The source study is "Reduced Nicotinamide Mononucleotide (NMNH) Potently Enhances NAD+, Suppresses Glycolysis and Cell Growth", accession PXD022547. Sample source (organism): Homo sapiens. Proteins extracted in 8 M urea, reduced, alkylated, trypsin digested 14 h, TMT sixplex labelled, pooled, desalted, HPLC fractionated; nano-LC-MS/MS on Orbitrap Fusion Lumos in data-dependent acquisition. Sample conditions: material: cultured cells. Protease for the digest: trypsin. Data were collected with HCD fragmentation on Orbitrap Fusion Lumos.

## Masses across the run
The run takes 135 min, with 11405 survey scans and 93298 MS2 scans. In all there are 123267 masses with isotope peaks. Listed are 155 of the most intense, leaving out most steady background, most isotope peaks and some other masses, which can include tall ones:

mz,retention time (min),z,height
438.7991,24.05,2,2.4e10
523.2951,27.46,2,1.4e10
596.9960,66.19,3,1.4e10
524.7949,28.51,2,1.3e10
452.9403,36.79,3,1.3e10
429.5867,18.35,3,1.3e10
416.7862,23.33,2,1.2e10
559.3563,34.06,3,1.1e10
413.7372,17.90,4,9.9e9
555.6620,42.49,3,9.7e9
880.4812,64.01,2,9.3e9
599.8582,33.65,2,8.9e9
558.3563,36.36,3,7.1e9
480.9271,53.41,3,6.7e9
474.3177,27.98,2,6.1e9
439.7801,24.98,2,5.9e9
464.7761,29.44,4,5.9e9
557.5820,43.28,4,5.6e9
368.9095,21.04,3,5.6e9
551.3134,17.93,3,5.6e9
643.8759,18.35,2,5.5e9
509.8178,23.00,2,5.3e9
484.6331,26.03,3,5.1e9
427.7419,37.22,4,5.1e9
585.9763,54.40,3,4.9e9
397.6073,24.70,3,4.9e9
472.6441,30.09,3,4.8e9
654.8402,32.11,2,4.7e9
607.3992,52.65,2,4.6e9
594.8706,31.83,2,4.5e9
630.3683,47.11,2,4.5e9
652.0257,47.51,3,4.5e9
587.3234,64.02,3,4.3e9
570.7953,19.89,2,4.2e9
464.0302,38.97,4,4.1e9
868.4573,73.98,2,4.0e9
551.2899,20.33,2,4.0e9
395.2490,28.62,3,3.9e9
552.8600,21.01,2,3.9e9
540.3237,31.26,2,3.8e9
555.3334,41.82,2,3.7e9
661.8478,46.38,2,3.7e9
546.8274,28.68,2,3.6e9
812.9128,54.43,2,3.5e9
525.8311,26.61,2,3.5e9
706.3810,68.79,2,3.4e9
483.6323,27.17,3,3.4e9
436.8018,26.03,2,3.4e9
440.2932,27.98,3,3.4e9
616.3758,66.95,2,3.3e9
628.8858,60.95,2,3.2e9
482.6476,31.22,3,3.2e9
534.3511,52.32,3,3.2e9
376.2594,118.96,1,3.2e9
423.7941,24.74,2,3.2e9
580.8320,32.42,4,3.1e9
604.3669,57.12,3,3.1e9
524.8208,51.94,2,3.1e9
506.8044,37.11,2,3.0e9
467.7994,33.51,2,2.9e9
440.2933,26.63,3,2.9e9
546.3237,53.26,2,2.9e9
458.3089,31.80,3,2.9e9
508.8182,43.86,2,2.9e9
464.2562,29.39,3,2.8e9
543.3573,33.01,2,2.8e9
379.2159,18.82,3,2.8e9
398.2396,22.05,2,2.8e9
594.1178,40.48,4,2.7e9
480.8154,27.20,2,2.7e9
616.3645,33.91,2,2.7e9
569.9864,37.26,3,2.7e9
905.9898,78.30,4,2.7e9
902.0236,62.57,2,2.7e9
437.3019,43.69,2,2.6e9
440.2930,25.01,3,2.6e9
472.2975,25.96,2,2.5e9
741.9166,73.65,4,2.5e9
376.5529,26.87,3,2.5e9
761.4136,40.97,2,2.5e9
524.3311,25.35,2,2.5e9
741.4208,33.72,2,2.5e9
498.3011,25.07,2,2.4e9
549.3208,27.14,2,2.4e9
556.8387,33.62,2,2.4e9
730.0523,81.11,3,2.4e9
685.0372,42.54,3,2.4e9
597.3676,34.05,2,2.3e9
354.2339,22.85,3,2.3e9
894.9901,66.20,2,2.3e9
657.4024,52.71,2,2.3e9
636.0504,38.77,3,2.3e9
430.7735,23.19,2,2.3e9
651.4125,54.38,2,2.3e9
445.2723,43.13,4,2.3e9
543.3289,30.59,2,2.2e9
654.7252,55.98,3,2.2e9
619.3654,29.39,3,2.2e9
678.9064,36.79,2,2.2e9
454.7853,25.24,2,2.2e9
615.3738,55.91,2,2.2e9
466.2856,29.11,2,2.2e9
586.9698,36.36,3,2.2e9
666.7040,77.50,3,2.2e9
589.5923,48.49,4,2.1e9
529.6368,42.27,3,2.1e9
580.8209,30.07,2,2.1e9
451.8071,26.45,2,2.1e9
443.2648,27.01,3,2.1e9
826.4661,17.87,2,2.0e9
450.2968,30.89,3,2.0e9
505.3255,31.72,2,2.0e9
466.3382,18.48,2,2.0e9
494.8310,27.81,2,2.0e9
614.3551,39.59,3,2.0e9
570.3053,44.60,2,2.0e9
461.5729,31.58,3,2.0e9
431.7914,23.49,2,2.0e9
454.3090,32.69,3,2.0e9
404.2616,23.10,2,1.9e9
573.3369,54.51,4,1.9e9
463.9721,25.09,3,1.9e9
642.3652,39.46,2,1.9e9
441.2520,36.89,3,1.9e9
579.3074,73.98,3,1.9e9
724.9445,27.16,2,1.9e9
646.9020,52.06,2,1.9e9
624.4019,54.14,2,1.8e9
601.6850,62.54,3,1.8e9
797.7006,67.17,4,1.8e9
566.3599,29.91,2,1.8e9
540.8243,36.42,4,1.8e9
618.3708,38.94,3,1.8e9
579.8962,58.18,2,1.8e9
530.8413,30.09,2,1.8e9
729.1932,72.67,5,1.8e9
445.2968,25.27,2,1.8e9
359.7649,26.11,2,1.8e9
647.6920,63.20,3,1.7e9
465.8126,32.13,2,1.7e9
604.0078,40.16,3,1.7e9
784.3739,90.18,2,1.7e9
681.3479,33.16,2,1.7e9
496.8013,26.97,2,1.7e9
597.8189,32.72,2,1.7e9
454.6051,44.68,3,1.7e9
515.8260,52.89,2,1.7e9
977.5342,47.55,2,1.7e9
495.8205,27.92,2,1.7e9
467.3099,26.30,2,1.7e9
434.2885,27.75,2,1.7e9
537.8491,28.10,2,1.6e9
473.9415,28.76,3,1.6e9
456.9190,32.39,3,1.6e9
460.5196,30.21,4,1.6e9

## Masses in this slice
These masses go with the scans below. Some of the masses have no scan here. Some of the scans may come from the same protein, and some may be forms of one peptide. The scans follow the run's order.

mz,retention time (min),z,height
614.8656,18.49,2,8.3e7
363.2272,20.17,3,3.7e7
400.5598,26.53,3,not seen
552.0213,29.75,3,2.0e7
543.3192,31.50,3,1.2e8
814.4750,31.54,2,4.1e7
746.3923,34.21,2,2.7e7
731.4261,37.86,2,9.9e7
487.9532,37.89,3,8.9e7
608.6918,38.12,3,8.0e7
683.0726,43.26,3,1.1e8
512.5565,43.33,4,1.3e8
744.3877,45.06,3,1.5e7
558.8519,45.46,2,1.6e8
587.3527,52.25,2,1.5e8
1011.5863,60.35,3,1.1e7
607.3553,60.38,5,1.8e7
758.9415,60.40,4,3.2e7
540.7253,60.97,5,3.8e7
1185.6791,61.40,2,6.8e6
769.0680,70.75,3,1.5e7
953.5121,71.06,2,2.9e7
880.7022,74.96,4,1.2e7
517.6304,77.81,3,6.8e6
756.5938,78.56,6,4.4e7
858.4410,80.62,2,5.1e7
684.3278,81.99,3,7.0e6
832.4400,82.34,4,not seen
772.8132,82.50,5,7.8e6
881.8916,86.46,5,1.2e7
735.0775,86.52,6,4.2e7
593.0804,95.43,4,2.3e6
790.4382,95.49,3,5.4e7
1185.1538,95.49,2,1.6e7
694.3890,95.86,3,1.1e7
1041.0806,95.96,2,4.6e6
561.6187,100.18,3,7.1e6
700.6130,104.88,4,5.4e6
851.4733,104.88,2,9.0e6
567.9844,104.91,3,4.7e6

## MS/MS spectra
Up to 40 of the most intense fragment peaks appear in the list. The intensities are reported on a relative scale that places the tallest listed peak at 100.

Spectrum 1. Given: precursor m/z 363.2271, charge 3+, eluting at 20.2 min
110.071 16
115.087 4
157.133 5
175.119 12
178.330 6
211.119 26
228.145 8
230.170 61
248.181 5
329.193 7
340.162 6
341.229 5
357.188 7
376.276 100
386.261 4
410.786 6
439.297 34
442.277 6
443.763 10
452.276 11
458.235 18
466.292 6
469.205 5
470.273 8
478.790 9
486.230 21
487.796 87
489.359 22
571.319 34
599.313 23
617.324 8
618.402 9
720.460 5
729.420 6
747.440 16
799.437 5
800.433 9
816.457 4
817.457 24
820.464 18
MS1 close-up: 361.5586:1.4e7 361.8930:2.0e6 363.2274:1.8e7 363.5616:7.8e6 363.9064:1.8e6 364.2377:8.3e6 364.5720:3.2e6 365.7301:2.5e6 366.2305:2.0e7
Suggested sequence: IAREEIK(+229.16) - 50%; or LAREEIK(+229.16) - 50%
Mass alone cannot separate the I and L versions.
Labelled peaks, assuming the first: {"y1": 376.276, "y2": 489.359, "y3": 618.402, "y4": 747.440, "y5++": 452.276, "y6++": 487.796, "b3": 341.229, "b4": 470.273, "b5": 599.313, "y5-NH3++": 443.763, "y6-H2O++": 478.790, "a2": 157.133, "a4": 442.277, "a5": 571.319, "internal AR": 228.145, "internal ARE": 357.188, "internal AREE": 486.230, "intact tag": 230.170}

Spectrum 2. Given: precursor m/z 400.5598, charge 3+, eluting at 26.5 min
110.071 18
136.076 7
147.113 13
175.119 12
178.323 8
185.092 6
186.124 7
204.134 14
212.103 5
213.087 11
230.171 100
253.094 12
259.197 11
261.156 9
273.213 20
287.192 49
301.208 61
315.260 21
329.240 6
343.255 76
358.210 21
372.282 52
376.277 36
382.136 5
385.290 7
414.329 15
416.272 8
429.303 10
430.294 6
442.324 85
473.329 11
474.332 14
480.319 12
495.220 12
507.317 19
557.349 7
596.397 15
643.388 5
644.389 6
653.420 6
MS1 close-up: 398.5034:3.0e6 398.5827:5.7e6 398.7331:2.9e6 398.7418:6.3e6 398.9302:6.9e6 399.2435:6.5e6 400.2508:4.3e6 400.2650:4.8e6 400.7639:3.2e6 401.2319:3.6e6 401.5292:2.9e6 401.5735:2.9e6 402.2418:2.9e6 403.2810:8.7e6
Suggested sequence: IEHDVVMK(+229.16) - 65%
Labelled peaks: {"y1": 376.277, "y2": 507.317, "b4": 495.220, "H immonium": 110.071, "intact tag": 230.171}

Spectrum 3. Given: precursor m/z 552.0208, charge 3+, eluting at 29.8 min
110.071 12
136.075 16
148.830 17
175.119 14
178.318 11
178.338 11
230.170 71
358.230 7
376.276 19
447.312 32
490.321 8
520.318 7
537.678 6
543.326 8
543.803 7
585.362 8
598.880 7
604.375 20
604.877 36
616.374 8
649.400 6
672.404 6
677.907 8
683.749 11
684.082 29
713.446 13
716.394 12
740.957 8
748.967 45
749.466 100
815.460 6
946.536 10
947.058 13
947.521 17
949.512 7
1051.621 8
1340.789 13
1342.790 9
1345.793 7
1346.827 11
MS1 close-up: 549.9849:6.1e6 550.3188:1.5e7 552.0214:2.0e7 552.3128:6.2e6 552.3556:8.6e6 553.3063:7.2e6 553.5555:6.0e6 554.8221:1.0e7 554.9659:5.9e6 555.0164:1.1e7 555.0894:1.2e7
Suggested sequence: TK(+229.16)YK(+229.16)LDAK(+229.16) - 60%
Labelled peaks: {"y1": 376.276, "y2": 447.312, "b4++": 490.321, "b6++": 604.375, "Y immonium": 136.075, "intact tag": 230.170}

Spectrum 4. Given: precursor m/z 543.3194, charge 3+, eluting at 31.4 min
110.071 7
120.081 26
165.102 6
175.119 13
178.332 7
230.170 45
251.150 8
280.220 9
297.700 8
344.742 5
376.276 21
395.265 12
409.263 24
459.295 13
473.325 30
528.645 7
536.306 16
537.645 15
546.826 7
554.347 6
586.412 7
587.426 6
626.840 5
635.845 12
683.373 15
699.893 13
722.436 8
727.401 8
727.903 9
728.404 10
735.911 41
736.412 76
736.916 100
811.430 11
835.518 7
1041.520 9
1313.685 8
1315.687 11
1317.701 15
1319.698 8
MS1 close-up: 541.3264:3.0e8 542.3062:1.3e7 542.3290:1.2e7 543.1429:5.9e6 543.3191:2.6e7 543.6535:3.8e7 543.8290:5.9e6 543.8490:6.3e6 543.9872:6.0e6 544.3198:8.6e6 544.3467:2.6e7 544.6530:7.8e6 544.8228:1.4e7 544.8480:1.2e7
Suggested sequence: (+229.16)-K(+229.16)TEQFC(+57.02)K(+229.16) - 99%
Labelled peaks: {"y1": 376.276, "y2": 536.306, "y3": 683.373, "y4": 811.430, "y6": 1041.520, "b1": 587.426, "b2++": 344.742, "b3++": 409.263, "b5++": 546.826, "b6++": 626.840, "prec-NH3+++": 537.645, "F immonium": 120.081, "intact tag": 230.170}

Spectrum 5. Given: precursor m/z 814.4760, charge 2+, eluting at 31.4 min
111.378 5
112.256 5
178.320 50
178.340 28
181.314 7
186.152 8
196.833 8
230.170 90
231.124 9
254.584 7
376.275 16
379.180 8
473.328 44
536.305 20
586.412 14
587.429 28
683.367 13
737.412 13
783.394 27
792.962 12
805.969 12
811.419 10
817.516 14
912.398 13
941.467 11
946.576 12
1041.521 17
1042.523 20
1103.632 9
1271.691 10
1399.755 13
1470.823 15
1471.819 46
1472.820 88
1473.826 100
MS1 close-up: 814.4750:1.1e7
Same neutral mass as scan 4, in a different charge state and at about the same time. The peaks in common include that scan's b1, y1, y2, y3 and y6.
Suggested sequence: (+229.16)-K(+229.16)TEQFC(+57.02)K(+229.16) - 99%
Labelled peaks: {"y1": 376.275, "y2": 536.305, "y3": 683.367, "y6": 1041.521, "b1": 587.429, "b3": 817.516, "prec-NH3++": 805.969, "intact tag": 230.170, "y6 13C": 1042.523}

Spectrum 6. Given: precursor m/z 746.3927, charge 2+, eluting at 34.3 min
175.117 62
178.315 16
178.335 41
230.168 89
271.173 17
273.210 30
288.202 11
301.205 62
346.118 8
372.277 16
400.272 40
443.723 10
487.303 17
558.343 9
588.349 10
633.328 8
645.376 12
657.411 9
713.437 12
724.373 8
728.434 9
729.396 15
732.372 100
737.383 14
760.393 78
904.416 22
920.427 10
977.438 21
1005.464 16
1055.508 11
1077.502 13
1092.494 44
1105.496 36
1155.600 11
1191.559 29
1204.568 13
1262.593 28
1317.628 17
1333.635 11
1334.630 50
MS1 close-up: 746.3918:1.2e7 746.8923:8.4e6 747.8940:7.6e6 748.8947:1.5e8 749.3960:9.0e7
Suggested sequence: (+229.16)-AVSTGDC(+57.02)GQVLR - 99%
Labelled peaks: {"y1": 175.117, "y2": 288.202, "y6": 732.372, "y8": 904.416, "y9": 1005.464, "y10": 1092.494, "y11": 1191.559, "b1": 301.205, "b2": 400.272, "b3": 487.303, "b4": 588.349, "b5": 645.376, "b6": 760.393, "b7": 920.427, "b8": 977.438, "b9": 1105.496, "b10": 1204.568, "y2-NH3": 271.173, "a1": 273.210, "a2": 372.277, "a9": 1077.502, "prec-H2O++": 737.383, "intact tag": 230.168}

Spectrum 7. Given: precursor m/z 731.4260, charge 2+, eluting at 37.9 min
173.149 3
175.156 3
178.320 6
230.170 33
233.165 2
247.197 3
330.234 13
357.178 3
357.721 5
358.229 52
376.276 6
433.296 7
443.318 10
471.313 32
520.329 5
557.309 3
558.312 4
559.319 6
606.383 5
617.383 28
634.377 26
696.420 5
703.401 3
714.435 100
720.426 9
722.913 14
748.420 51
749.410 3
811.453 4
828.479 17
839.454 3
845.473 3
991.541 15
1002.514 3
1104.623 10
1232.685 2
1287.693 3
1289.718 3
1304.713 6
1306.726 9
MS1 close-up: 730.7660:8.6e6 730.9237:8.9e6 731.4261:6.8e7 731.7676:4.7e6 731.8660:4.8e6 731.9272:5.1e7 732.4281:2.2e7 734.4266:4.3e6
Suggested sequence: (+229.16)-QIYNPPSGK(+229.16) - 99%
Labelled peaks: {"y1": 376.276, "y2": 433.296, "y3": 520.329, "y4": 617.383, "y5": 714.435, "y5++": 357.721, "y6": 828.479, "y7": 991.541, "y8": 1104.623, "b1": 358.229, "b2": 471.313, "b3": 634.377, "b4": 748.420, "b5": 845.473, "y5-H2O": 696.420, "y6-NH3": 811.453, "a1": 330.234, "a2": 443.318, "a3": 606.383, "a4": 720.426, "prec-NH3++": 722.913, "intact tag": 230.170}

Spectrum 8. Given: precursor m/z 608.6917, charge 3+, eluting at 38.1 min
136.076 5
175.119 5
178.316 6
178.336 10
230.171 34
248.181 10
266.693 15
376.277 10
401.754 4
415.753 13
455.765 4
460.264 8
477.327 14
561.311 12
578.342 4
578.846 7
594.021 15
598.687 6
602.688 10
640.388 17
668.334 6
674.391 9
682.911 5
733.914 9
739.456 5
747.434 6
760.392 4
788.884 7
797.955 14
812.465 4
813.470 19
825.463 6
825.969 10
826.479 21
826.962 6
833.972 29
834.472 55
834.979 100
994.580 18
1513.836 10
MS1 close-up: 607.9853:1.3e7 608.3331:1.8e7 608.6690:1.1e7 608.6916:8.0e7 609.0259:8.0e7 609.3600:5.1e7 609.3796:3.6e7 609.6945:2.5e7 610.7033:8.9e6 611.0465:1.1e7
Suggested sequence: (+229.16)-TETIRPASVYTK(+229.16) - 99%
Labelled peaks: {"y1": 376.277, "y2": 477.327, "y3": 640.388, "y4": 739.456, "y5": 826.479, "y7": 994.580, "y10++": 682.911, "y11++": 747.434, "b2": 460.264, "b3": 561.311, "b4": 674.391, "b5++": 415.753, "b5-NH3": 813.470, "b6-NH3++": 455.765, "prec-H2O+++": 602.688, "Y immonium": 136.076, "intact tag": 230.171}

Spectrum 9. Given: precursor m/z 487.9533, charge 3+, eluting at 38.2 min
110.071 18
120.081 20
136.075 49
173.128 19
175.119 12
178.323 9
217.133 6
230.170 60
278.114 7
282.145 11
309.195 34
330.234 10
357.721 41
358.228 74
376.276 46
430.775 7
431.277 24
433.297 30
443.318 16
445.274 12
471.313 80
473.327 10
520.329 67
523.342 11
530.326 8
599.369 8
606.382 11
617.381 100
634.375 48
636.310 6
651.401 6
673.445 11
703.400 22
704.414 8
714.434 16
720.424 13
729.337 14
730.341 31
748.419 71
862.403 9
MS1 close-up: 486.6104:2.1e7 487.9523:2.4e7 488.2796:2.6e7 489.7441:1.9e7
Same neutral mass as scan 7, in a different charge state and at about the same time. Shared peaks include scan 7's b3, b4, y1, y2, y3, y4, y5 and y5++.
Suggested sequence: (+229.16)-QIYNPPSGK(+229.16) - 99%
Labelled peaks: {"y1": 376.276, "y2": 433.297, "y3": 520.329, "y4": 617.381, "y4++": 309.195, "y5": 714.434, "y5++": 357.721, "b1": 358.228, "b2": 471.313, "b3": 634.375, "b4": 748.419, "y4-H2O": 599.369, "a1": 330.234, "a2": 443.318, "a3": 606.382, "a4": 720.424, "internal YN": 278.114, "internal PPS": 282.145, "Y immonium": 136.075, "intact tag": 230.170}

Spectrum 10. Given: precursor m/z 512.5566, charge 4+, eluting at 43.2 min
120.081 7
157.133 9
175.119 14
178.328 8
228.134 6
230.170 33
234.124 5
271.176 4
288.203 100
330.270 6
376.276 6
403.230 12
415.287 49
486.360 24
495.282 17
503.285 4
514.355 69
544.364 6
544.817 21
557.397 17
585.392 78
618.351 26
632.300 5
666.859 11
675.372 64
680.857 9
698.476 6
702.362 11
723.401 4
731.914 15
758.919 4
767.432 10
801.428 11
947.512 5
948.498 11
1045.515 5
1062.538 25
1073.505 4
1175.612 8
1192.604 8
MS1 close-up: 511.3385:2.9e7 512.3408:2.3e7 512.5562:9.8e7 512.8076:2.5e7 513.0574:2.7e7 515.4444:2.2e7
Suggested sequence: K(+229.16)GVAINFVK(+229.16)NDDIR - 99%
Labelled peaks: {"y1": 175.119, "y2": 288.203, "y3": 403.230, "y5": 632.300, "y6++": 495.282, "y7++": 544.817, "y8++": 618.351, "y9++": 675.372, "y10++": 731.914, "y11++": 767.432, "b2": 415.287, "b3": 514.355, "b4": 585.392, "b5": 698.476, "y2-NH3": 271.176, "y9-NH3++": 666.859, "y10-NH3++": 723.401, "y11-NH3++": 758.919, "a1": 330.270, "a3": 486.360, "a4": 557.397, "internal IN": 228.134, "internal K(+229.16)NDD": 702.362, "F immonium": 120.081, "intact tag": 230.170}

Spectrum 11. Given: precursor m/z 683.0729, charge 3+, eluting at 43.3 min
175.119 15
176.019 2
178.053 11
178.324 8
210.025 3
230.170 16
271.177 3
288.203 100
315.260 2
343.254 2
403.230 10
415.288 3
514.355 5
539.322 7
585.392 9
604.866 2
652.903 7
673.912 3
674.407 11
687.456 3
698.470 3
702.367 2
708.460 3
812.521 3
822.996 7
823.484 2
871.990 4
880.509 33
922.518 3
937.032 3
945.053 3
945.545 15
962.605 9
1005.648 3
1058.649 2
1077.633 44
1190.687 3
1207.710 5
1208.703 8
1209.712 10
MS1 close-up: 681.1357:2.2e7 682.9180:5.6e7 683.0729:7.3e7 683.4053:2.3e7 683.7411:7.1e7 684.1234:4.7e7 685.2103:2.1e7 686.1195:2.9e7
The same neutral mass as scan 10, in a different charge state and at about the same time. A modification may sit on another residue here, which would move the fragments between the two sites. Shared peaks include that scan's b2, b3, b4, b5, y1, y2 and y3.
Suggested sequence: (+229.16)-KGVAINFVK(+229.16)NDDIR - 75%; or K(+229.16)GVAINFVK(+229.16)NDDIR - 25%
Positional isomers that this scan does not fully resolve.
Labelled peaks, assuming the first: {"y1": 175.119, "y2": 288.203, "y3": 403.230, "b2": 415.288, "b3": 514.355, "b4": 585.392, "b5": 698.470, "b6": 812.521, "b8": 1058.649, "b9++": 708.460, "b11++": 822.996, "b12++": 880.509, "y2-NH3": 271.177, "b12-NH3++": 871.990, "internal K(+229.16)NDD": 702.367, "intact tag": 230.170}

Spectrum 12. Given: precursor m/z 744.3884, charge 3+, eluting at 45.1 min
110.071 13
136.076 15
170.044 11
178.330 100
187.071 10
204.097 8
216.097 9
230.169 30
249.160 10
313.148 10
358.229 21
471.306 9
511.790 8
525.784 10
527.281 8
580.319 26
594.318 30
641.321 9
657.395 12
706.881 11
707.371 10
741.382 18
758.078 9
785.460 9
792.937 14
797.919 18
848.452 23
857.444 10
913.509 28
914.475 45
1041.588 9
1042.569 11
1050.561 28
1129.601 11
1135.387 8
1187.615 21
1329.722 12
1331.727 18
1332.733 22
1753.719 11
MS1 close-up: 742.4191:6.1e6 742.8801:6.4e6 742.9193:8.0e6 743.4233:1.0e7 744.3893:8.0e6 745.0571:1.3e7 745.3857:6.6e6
Suggested sequence: (+229.16)-QLWQQHHPQSITNLSNA - 99%
Labelled peaks: {"y2": 204.097, "b1": 358.229, "b2": 471.306, "b3": 657.395, "b4": 785.460, "b5": 913.509, "b6": 1050.561, "b6++": 525.784, "b7": 1187.615, "b7++": 594.318, "b9++": 706.881, "b12++": 857.444, "b13++": 914.475, "y2-NH3": 187.071, "b10-H2O++": 741.382, "b11-H2O++": 797.919, "b12-H2O++": 848.452, "internal QS": 216.097, "internal PQS": 313.148, "internal PQSIT": 527.281, "internal PQSITN": 641.321, "H immonium": 110.071, "intact tag": 230.169}

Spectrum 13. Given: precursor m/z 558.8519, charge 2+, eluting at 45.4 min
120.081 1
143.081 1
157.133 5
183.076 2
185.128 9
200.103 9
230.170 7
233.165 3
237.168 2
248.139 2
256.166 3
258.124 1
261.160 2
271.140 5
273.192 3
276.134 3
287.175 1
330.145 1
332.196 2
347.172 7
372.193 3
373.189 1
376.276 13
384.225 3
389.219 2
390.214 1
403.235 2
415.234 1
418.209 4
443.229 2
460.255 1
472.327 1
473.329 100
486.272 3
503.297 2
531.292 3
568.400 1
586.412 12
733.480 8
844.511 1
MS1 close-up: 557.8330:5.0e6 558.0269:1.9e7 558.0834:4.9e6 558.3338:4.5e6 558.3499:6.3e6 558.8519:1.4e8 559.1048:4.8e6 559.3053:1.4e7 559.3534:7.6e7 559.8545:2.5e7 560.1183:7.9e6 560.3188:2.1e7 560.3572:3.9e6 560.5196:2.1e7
Suggested sequence: LAAQFIPK(+229.16) - 99%
Labelled peaks: {"y1": 376.276, "y2": 473.329, "y3": 586.412, "y4": 733.480, "b2": 185.128, "b3": 256.166, "b4": 384.225, "b5": 531.292, "y3-H2O": 568.400, "y5-NH3": 844.511, "a2": 157.133, "a5": 503.297, "internal AA": 143.081, "internal AQ": 200.103, "internal FI-CO": 233.165, "internal QF-CO": 248.139, "internal FI": 261.160, "internal AAQ": 271.140, "internal QF": 276.134, "internal AQF": 347.172, "internal QFI": 389.219, "internal AAQF": 418.209, "internal AQFI": 460.255, "internal QFIP": 486.272, "F immonium": 120.081, "intact tag": 230.170}

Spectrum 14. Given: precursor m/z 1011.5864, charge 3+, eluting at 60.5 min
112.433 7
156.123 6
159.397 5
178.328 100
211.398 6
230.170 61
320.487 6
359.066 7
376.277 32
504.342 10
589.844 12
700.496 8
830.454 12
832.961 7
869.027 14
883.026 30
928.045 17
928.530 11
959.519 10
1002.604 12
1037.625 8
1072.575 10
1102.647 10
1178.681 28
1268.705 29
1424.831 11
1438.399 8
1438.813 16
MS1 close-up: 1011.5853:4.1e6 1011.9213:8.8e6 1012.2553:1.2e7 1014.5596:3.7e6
Suggested sequence: (+229.16)-LK(+229.16)AYEDQTK(+229.16)PVLEYYQK(+229.16) - 90%
Labelled peaks: {"y1": 376.277, "y2": 504.342, "y4": 830.454, "y5": 959.519, "y6": 1072.575, "y8": 1268.705, "y11++": 928.045, "b6": 1178.681, "b6++": 589.844, "b9++": 883.026, "b12++": 1037.625, "intact tag": 230.170}

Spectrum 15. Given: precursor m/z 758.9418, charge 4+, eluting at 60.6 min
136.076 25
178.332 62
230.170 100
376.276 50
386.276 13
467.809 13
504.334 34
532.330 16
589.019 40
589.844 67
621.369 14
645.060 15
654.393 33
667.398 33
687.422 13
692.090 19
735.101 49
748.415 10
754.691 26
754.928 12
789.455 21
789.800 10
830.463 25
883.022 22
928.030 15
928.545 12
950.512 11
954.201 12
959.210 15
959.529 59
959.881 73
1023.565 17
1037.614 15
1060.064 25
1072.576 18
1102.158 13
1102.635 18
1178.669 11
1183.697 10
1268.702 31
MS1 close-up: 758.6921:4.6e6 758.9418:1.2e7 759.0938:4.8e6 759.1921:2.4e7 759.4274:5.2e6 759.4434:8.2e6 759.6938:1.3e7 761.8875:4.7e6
Same neutral mass as scan 14, in a different charge state and at about the same time. Recurring here: scan 14's b9++, b12++, y1, y2, y4, y6, y8 and y11++.
Suggested sequence: (+229.16)-LK(+229.16)AYEDQTK(+229.16)PVLEYYQK(+229.16) - 99%
Labelled peaks: {"y1": 376.276, "y2": 504.334, "y3": 667.398, "y4": 830.463, "y6": 1072.576, "y8": 1268.702, "y11++": 928.030, "b3++": 386.276, "b4++": 467.809, "b5++": 532.330, "b6": 1178.669, "b6++": 589.844, "b9++": 883.022, "b9+++": 589.019, "b10+++": 621.369, "b11+++": 654.393, "b12++": 1037.614, "b12+++": 692.090, "b13++": 1102.158, "b13+++": 735.101, "b14++": 1183.697, "b14+++": 789.455, "prec-NH3++++": 754.691, "Y immonium": 136.076, "intact tag": 230.170}

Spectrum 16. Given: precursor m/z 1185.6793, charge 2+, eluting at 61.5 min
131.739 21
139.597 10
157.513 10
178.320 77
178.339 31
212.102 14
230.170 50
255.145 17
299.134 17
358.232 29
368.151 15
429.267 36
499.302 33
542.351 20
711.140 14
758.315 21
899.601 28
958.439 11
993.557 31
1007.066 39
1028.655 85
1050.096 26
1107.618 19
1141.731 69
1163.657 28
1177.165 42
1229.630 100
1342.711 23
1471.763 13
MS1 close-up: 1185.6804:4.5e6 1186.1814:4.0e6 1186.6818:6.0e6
Suggested sequence: (+229.16)-QAIK(+229.16)ELPQFATGENLPR - 99%
Labelled peaks: {"y4": 499.302, "y11": 1229.630, "y12": 1342.711, "y13": 1471.763, "y16++": 1007.066, "b1": 358.232, "b2": 429.267, "b3": 542.351, "b4": 899.601, "b5": 1028.655, "b6": 1141.731, "b14++": 993.557, "b15++": 1050.096, "y2-NH3": 255.145, "prec-NH3++": 1177.165, "intact tag": 230.170}

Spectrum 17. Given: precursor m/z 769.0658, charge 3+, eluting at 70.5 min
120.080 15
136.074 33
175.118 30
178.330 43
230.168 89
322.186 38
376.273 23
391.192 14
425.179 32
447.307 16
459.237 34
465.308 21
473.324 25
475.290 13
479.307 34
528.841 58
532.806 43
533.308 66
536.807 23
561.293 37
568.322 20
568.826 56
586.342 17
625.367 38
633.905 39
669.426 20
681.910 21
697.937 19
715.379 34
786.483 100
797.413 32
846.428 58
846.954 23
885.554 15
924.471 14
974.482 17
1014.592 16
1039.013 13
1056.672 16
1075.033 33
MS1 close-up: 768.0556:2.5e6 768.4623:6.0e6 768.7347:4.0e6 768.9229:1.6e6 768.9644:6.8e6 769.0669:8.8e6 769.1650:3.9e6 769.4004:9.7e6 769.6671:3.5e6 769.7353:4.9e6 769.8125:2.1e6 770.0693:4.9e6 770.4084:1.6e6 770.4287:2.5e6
Suggested sequence: (+229.16)-NDAK(+229.16)NAVEEYVYEFR - 90%
Labelled peaks: {"y1": 175.118, "y2": 322.186, "b2": 459.237, "b6++": 536.807, "b7++": 586.342, "b9++": 715.379, "F immonium": 120.080, "Y immonium": 136.074, "intact tag": 230.168}

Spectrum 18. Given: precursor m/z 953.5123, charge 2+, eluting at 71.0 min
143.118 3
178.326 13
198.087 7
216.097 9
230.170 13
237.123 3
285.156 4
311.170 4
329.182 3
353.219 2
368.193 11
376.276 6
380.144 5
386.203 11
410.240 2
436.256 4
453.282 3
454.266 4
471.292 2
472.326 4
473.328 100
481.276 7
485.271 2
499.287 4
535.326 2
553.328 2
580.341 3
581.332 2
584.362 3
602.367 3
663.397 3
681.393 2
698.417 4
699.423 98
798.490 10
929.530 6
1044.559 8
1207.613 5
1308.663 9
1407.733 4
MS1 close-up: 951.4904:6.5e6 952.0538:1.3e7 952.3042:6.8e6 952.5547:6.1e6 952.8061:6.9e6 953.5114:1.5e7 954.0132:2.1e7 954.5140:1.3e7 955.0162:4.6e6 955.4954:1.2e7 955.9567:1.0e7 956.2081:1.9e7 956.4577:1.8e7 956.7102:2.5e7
Suggested sequence: unidentified

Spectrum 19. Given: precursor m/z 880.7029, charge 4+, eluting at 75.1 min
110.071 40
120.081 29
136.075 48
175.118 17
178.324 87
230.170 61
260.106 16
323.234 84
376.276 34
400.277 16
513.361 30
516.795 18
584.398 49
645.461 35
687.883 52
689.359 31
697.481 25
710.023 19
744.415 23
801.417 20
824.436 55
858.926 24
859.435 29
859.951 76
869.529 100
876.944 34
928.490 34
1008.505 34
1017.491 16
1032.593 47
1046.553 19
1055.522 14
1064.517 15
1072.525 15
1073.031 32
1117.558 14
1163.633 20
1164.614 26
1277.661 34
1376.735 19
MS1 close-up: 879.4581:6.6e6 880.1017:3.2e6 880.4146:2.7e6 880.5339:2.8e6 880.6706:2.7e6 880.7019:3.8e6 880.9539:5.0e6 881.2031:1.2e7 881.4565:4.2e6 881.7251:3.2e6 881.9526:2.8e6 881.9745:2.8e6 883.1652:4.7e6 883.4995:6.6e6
Suggested sequence: (+229.16)-GLLALGDYMNVQC(+57.02)HAC(+57.02)IGGTNVGEDIRK(+229.16) - 99%
Labelled peaks: {"y1": 376.276, "y3": 645.461, "y3++": 323.234, "y11++": 687.883, "y12++": 744.415, "y13++": 824.436, "y14++": 859.951, "y15++": 928.490, "y16++": 1008.505, "y17++": 1072.525, "b2": 400.277, "b3": 513.361, "b4": 584.398, "b5": 697.481, "b7": 869.529, "b8": 1032.593, "b9": 1163.633, "b10": 1277.661, "b11": 1376.735, "b17-H2O++": 1064.517, "H immonium": 110.071, "Y immonium": 136.075, "intact tag": 230.170, "y17++ 13C": 1073.031}

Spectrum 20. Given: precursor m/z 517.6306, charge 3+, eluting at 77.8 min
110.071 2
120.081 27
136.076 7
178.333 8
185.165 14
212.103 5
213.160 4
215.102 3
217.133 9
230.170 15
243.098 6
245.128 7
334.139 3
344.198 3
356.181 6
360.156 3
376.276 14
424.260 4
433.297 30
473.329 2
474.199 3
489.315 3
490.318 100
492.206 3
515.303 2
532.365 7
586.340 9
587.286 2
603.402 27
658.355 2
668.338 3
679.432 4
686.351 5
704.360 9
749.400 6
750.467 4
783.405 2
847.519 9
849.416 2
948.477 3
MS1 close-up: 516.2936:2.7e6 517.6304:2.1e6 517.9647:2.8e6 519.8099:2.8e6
Suggested sequence: VLGTAFDPFLGGK(+229.16) - 99%
Labelled peaks: {"y1": 376.276, "y2": 433.297, "y3": 490.318, "y4": 603.402, "y5": 750.467, "y6": 847.519, "y6++": 424.260, "b2": 213.160, "b7": 704.360, "b9": 948.477, "b7-H2O": 686.351, "b8-H2O": 783.405, "a2": 185.165, "internal PF-CO": 217.133, "internal PF": 245.128, "internal AFD": 334.139, "internal FDP": 360.156, "F immonium": 120.081, "intact tag": 230.170}

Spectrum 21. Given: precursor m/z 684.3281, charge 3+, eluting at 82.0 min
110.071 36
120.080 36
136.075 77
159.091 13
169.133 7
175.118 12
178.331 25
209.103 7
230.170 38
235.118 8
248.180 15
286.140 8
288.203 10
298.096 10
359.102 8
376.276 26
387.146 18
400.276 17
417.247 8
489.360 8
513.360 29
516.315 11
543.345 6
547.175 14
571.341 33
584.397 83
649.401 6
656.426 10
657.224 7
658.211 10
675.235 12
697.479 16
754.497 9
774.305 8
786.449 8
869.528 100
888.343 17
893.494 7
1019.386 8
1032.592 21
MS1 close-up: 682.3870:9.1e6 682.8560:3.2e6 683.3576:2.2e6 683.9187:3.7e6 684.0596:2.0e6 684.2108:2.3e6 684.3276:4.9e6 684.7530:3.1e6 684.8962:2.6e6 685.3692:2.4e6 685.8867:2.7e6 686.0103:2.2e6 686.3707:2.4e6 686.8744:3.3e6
Relative to scan 19, this peptide measures about 1468.82 Da lighter. Shared peaks include scan 19's b2, b3, b4, b5, b7 and b8.
Suggested sequence: (+229.16)-GLLALGDYMNVQC(+57.02)HAC(+57.02) - 99%
Labelled peaks: {"y3": 387.146, "y4": 547.175, "y5": 675.235, "y6": 774.305, "y7": 888.343, "y8": 1019.386, "b2": 400.276, "b3": 513.360, "b4": 584.397, "b5": 697.479, "b6": 754.497, "b7": 869.528, "b8": 1032.592, "y5-NH3": 658.211, "internal HA": 209.103, "internal LGD": 286.140, "internal C(+57.02)H": 298.096, "H immonium": 110.071, "Y immonium": 136.075, "intact tag": 230.170}

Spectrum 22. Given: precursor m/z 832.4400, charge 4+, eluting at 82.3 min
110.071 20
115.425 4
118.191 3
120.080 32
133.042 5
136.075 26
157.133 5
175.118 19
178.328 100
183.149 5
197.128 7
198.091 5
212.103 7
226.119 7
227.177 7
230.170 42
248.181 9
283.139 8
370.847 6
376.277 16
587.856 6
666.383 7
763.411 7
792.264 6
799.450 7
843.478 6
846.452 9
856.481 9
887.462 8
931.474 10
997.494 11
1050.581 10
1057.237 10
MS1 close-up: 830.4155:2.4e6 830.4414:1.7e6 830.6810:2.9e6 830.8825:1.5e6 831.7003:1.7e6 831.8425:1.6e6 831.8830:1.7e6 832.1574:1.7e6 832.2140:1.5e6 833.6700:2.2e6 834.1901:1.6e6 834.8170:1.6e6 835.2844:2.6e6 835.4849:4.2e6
Suggested sequence: no reliable match

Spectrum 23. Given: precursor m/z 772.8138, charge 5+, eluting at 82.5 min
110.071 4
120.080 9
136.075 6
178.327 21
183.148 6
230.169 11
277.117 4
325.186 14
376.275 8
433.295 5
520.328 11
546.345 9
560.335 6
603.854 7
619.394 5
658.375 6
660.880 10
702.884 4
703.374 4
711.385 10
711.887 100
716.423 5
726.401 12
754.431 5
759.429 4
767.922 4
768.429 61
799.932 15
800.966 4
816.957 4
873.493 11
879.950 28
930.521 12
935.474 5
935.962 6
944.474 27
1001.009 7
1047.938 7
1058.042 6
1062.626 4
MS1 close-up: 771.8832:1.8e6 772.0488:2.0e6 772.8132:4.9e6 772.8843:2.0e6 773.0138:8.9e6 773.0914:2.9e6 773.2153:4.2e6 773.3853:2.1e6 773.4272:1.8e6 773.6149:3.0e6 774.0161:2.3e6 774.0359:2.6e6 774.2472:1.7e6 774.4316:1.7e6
Suggested sequence: (+229.16)-K(+229.16)LMSSNSTDLPLNIEC(+57.02)FMNDK(+229.16)DVSGK(+229.16) - 99%
Labelled peaks: {"y1": 376.275, "y2": 433.295, "y3": 520.328, "y4": 619.394, "y6++": 546.345, "y8++": 660.880, "y9++": 726.401, "y10++": 799.932, "y11++": 879.950, "y12++": 944.474, "y13++": 1001.009, "y14++": 1058.042, "b6++": 560.335, "b7++": 603.854, "b9++": 711.887, "b10++": 768.429, "b11++": 816.957, "b12++": 873.493, "b13++": 930.521, "y5-H2O": 716.423, "y12-H2O++": 935.474, "y12-NH3++": 935.962, "b9-H2O++": 702.884, "b9-NH3++": 703.374, "b10-H2O++": 759.429, "internal PLN": 325.186, "F immonium": 120.080, "intact tag": 230.169}

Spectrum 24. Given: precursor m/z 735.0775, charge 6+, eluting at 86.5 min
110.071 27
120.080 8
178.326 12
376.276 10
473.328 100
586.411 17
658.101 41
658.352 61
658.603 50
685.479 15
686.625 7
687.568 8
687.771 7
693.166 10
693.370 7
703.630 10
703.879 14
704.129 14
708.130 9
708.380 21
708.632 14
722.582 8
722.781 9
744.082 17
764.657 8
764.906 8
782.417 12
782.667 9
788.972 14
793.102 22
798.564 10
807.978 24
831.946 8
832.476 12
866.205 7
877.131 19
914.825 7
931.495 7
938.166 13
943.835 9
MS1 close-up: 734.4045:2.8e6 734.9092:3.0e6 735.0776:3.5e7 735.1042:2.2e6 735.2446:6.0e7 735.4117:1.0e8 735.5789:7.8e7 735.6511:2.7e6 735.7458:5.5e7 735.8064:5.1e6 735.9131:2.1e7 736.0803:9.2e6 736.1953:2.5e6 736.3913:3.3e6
Suggested sequence: (+229.16)-EIPAK(+229.16)IIFEDDRC(+57.02)LAFHDISPQAPTHFLVIPK(+229.16) - 90%
Labelled peaks: {"y1": 376.276, "y2": 473.328, "y3": 586.411, "y4": 685.479, "y5": 798.564, "y12++": 788.972, "b10++": 807.978, "b15+++": 744.082, "b16+++": 793.102, "b18+++": 877.131, "b19+++": 914.825, "b20+++": 943.835, "H immonium": 110.071, "F immonium": 120.080}

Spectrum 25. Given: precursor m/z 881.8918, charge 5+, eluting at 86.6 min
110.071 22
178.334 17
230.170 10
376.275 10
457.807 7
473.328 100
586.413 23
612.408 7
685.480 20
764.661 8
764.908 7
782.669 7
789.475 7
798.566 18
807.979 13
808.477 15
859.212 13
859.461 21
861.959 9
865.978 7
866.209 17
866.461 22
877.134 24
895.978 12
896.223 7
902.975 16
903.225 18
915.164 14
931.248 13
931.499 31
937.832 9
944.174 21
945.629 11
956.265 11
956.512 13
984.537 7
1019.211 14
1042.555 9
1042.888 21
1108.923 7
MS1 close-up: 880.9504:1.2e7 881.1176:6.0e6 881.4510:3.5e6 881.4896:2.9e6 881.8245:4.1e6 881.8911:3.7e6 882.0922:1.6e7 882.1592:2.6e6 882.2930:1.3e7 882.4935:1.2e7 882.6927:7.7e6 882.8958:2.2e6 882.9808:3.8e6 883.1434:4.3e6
The same neutral mass as scan 24, in a different charge state and at about the same time. Recurring here: scan 24's b10++, b18+++, y1, y2, y3, y4 and y5.
Suggested sequence: (+229.16)-EIPAK(+229.16)IIFEDDRC(+57.02)LAFHDISPQAPTHFLVIPK(+229.16) - 90%
Labelled peaks: {"y1": 376.275, "y2": 473.328, "y3": 586.413, "y4": 685.480, "y5": 798.566, "y6": 945.629, "b7++": 612.408, "b10++": 807.979, "b18+++": 877.134, "b23+++": 1042.555, "H immonium": 110.071, "intact tag": 230.170, "b10++ 13C": 808.477, "b23+++ 13C": 1042.888}

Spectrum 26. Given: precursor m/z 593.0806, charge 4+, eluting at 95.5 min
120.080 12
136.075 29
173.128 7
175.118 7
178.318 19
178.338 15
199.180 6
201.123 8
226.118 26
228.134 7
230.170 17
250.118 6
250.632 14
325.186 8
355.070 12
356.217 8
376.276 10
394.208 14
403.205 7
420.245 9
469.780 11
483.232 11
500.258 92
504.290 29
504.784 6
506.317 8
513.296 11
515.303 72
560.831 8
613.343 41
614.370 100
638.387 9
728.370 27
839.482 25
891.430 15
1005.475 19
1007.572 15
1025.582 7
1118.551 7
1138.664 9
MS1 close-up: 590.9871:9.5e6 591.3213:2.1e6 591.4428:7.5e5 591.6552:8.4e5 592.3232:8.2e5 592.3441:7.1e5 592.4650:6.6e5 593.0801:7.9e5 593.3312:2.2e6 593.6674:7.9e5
Suggested sequence: (+229.16)-GLDVPQVSLIINYDLPNNR - 99%
Labelled peaks: {"y1": 175.118, "y3": 403.205, "y4": 500.258, "y4++": 250.632, "y5": 613.343, "y6": 728.370, "y7": 891.430, "y8": 1005.475, "y9": 1118.551, "b3": 515.303, "b4": 614.370, "b6": 839.482, "b8": 1025.582, "b9": 1138.664, "y4-NH3": 483.232, "b8-H2O": 1007.572, "internal SL-CO": 173.128, "internal SL": 201.123, "internal PQ": 226.118, "internal QV": 228.134, "internal VPQ": 325.186, "internal PQVSLI": 638.387, "Y immonium": 136.075, "intact tag": 230.170}

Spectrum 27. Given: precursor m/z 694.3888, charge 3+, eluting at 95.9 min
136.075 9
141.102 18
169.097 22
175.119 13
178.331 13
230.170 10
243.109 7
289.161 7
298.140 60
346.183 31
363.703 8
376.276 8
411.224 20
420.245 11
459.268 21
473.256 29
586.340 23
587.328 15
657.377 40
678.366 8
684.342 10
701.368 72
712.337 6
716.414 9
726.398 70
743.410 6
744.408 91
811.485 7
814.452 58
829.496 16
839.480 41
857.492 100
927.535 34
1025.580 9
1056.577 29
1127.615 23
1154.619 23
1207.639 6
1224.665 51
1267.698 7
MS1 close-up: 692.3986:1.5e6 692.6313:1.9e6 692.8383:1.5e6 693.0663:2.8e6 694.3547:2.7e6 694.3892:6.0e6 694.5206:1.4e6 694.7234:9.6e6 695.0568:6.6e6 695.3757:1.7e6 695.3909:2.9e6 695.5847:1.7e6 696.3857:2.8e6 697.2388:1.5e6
Suggested sequence: (+229.16)-QDLASLPAELINQIGNR - 99%
Labelled peaks: {"y1": 175.119, "y2": 289.161, "y3": 346.183, "y4": 459.268, "y5": 587.328, "y6": 701.368, "y7": 814.452, "y8": 927.535, "y9": 1056.577, "y10": 1127.615, "y11": 1224.665, "b2": 473.256, "b3": 586.340, "b4": 657.377, "b5": 744.408, "b6": 857.492, "b8": 1025.580, "b9": 1154.619, "b10": 1267.698, "y6-NH3": 684.342, "y11-NH3": 1207.639, "b5-H2O": 726.398, "b6-H2O": 839.480, "a5": 716.414, "a6": 829.496, "internal PA-CO": 141.102, "internal PA": 169.097, "internal NQ": 243.109, "internal PAE": 298.140, "internal LPAE": 411.224, "intact tag": 230.170}

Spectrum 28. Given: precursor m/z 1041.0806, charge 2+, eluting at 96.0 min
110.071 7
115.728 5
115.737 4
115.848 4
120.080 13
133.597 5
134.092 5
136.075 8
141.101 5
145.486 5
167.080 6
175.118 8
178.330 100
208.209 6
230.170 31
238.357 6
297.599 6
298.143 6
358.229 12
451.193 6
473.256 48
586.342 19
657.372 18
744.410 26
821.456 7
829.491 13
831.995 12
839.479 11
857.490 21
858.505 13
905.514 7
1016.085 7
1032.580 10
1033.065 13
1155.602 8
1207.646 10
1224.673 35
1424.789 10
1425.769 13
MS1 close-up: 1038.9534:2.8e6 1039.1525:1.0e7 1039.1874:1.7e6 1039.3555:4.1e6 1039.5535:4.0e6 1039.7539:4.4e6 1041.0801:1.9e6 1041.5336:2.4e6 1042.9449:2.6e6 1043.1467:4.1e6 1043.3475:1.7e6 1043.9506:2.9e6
The same neutral mass as scan 27, in a different charge state and at about the same time. Shared peaks include that scan's b2, b3, b4, b5, b6, y1 and y11.
Suggested sequence: (+229.16)-QDLASLPAELINQIGNR - 90%
Labelled peaks: {"y1": 175.118, "y11": 1224.673, "y13": 1424.789, "b1": 358.229, "b2": 473.256, "b3": 586.342, "b4": 657.372, "b5": 744.410, "b6": 857.490, "y11-NH3": 1207.646, "b6-H2O": 839.479, "prec-NH3++": 1032.580, "intact tag": 230.170}

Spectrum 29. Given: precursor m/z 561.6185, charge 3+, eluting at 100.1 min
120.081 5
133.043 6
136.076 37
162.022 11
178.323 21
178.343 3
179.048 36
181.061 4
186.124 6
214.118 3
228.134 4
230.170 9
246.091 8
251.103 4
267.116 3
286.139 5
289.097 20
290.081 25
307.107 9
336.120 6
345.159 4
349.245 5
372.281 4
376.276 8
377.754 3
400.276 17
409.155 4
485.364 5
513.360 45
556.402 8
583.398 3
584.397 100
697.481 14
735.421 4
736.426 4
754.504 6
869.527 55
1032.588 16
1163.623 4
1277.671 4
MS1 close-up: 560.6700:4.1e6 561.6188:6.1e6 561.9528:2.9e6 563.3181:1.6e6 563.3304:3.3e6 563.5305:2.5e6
Relative to scan 21, the neutral mass is about 368.13 Da lighter. Recurring here: scan 21's b2, b3, b4, b5, b6, b7 and b8. Shifted by that mass: scan 21's y4 to 179.048 (y1 here), y5 to 307.107 (y2 here).
Suggested sequence: (+229.16)-GLLALGDYMNVQC(+57.02) - 99%
Labelled peaks: {"y1": 179.048, "y2": 307.107, "b2": 400.276, "b3": 513.360, "b4": 584.397, "b5": 697.481, "b6": 754.504, "b7": 869.527, "b8": 1032.588, "b9": 1163.623, "b10": 1277.671, "y2-H2O": 289.097, "y2-NH3": 290.081, "a2": 372.281, "a3": 485.364, "a4": 556.402, "internal NV-CO": 186.124, "internal NV": 214.118, "internal VQ": 228.134, "internal MN": 246.091, "internal LGD": 286.139, "internal GDY": 336.120, "internal MNV": 345.159, "internal YMN": 409.155, "C(cam) immonium": 133.043, "Y immonium": 136.076, "intact tag": 230.170}

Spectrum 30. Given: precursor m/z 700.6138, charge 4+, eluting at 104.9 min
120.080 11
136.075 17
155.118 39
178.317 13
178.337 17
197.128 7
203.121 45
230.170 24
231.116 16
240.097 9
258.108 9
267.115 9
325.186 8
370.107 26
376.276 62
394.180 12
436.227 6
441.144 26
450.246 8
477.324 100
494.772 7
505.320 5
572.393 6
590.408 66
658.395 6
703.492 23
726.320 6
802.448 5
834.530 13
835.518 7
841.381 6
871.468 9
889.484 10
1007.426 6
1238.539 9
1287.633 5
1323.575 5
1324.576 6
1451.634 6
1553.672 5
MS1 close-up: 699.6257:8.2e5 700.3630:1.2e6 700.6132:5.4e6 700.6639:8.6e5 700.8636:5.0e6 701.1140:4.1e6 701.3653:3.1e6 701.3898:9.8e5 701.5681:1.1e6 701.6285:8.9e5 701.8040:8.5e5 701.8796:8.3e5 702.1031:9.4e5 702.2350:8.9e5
Suggested sequence: VMYMGEEHLFSVEQITAMLLTK(+229.16) - 90%
Labelled peaks: {"y1": 376.276, "y2": 477.324, "y3": 590.408, "y4": 703.492, "y5": 834.530, "b2": 231.116, "b3": 394.180, "b11": 1324.576, "y3-H2O": 572.393, "a2": 203.121, "internal EQ-H2O": 240.097, "internal EQ": 258.108, "F immonium": 120.080, "Y immonium": 136.075, "intact tag": 230.170}

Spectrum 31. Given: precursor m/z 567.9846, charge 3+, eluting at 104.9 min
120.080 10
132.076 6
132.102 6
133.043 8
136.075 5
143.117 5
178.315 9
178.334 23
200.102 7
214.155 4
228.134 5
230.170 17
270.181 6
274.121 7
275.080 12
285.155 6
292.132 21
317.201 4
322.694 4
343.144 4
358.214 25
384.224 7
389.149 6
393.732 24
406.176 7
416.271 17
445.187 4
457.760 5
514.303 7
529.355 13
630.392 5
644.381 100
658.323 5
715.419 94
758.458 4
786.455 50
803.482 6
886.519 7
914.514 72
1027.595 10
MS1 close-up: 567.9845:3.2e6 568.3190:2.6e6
Suggested sequence: (+229.16)-SVLDAAQIVGLNC(+57.02)L - 99%
Labelled peaks: {"y1": 132.102, "y2": 292.132, "y3": 406.176, "b1": 317.201, "b2": 416.271, "b3": 529.355, "b4": 644.381, "b5": 715.419, "b6": 786.455, "b7": 914.514, "b8": 1027.595, "y2-H2O": 274.121, "y3-NH3": 389.149, "y6-NH3": 658.323, "a6": 758.458, "a7": 886.519, "internal AQ": 200.102, "internal LN": 228.134, "internal IVG": 270.181, "internal NC(+57.02)": 275.080, "internal GLN": 285.155, "internal AAQI": 384.224, "internal GLNC(+57.02)": 445.187, "C(cam) immonium": 133.043, "intact tag": 230.170}

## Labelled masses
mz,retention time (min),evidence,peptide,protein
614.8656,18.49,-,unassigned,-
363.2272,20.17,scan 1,IAREEIK(+229.16) (I or L uncertain),SBNO1 (or a close relative)
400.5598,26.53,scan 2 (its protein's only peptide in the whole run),IEHDVVMK(+229.16) (uncertain),"C19orf53, if the peptide is right (rests on one peptide)"
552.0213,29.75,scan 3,TK(+229.16)YK(+229.16)LDAK(+229.16) (uncertain),"HSPH1, if the peptide is right"
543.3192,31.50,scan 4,(+229.16)-K(+229.16)TEQFC(+57.02)K(+229.16),CPT2
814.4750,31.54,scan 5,(+229.16)-K(+229.16)TEQFC(+57.02)K(+229.16),CPT2
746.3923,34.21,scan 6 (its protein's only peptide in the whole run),(+229.16)-AVSTGDC(+57.02)GQVLR,MIDEAS (rests on one peptide)
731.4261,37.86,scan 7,(+229.16)-QIYNPPSGK(+229.16),API5
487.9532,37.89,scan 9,(+229.16)-QIYNPPSGK(+229.16),API5
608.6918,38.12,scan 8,(+229.16)-TETIRPASVYTK(+229.16),CPT2
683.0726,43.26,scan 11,(+229.16)-KGVAINFVK(+229.16)NDDIR (site uncertain),EIF4A3
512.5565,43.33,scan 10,K(+229.16)GVAINFVK(+229.16)NDDIR,EIF4A3
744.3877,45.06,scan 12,(+229.16)-QLWQQHHPQSITNLSNA,SBNO1
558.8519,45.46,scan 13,LAAQFIPK(+229.16),API5
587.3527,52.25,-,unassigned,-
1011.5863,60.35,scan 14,(+229.16)-LK(+229.16)AYEDQTK(+229.16)PVLEYYQK(+229.16),AK3
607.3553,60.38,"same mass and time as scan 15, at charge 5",(+229.16)-LK(+229.16)AYEDQTK(+229.16)PVLEYYQK(+229.16),AK3
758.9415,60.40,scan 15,(+229.16)-LK(+229.16)AYEDQTK(+229.16)PVLEYYQK(+229.16),AK3
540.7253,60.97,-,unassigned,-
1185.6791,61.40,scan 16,(+229.16)-QAIK(+229.16)ELPQFATGENLPR,API5
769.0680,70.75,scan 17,(+229.16)-NDAK(+229.16)NAVEEYVYEFR,HSPH1
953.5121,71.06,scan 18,unassigned,-
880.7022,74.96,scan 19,(+229.16)-GLLALGDYMNVQC(+57.02)HAC(+57.02)IGGTNVGEDIRK(+229.16),EIF4A3
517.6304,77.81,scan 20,VLGTAFDPFLGGK(+229.16),HSPH1
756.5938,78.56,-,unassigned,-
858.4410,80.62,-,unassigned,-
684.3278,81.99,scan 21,(+229.16)-GLLALGDYMNVQC(+57.02)HAC(+57.02),EIF4A3
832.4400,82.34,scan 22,unassigned,-
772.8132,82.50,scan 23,(+229.16)-K(+229.16)LMSSNSTDLPLNIEC(+57.02)FMNDK(+229.16)DVSGK(+229.16),HSPH1
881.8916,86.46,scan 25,(+229.16)-EIPAK(+229.16)IIFEDDRC(+57.02)LAFHDISPQAPTHFLVIPK(+229.16),HINT1
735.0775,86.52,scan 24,(+229.16)-EIPAK(+229.16)IIFEDDRC(+57.02)LAFHDISPQAPTHFLVIPK(+229.16),HINT1
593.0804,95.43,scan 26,(+229.16)-GLDVPQVSLIINYDLPNNR,EIF4A3
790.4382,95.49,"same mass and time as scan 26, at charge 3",(+229.16)-GLDVPQVSLIINYDLPNNR,EIF4A3
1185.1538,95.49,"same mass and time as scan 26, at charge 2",(+229.16)-GLDVPQVSLIINYDLPNNR,EIF4A3
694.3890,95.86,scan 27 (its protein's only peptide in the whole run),(+229.16)-QDLASLPAELINQIGNR,NACC1 (rests on one peptide)
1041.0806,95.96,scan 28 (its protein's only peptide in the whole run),(+229.16)-QDLASLPAELINQIGNR,NACC1 (rests on one peptide)
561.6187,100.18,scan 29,(+229.16)-GLLALGDYMNVQC(+57.02),EIF4A3
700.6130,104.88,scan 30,VMYMGEEHLFSVEQITAMLLTK(+229.16),HSPH1
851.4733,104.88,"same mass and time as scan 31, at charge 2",(+229.16)-SVLDAAQIVGLNC(+57.02)L,HSPH1
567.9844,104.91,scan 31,(+229.16)-SVLDAAQIVGLNC(+57.02)L,HSPH1

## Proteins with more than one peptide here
- Scans 1 and 12: 2 peptides of Protein strawberry notch homolog 1 (SBNO1, A3KN83). These scans cover residues 616-622 and 1377-1393 of its 1393 residues. 1 of the peptides could also come from a close relative.
- Scans 4, 5 and 8: 2 peptides of Carnitine O-palmitoyltransferase 2, mitochondrial (CPT2, P23786). These scans cover residues 79-85 and 499-510 of its 658 residues.
- Scans 7, 9, 13 and 16: 3 peptides of Apoptosis inhibitor 5 (API5, Q9BZZ5). These scans cover residues 44-51, 81-97 and 479-487 of its 524 residues.
- Scans 10, 11, 19, 21, 26 and 29: 5 peptides of Eukaryotic initiation factor 4A-III (EIF4A3, P38919). These scans cover residues 125-152, 340-358 and 374-387 of its 411 residues.
- Scans 17, 20, 23, 30 and 31: 5 peptides of Heat shock protein 105 kDa (HSPH1, Q92598). These scans cover residues 103-124, 155-168, 222-234, 275-300 and 632-646 of its 858 residues. Scan 3 may belong here too.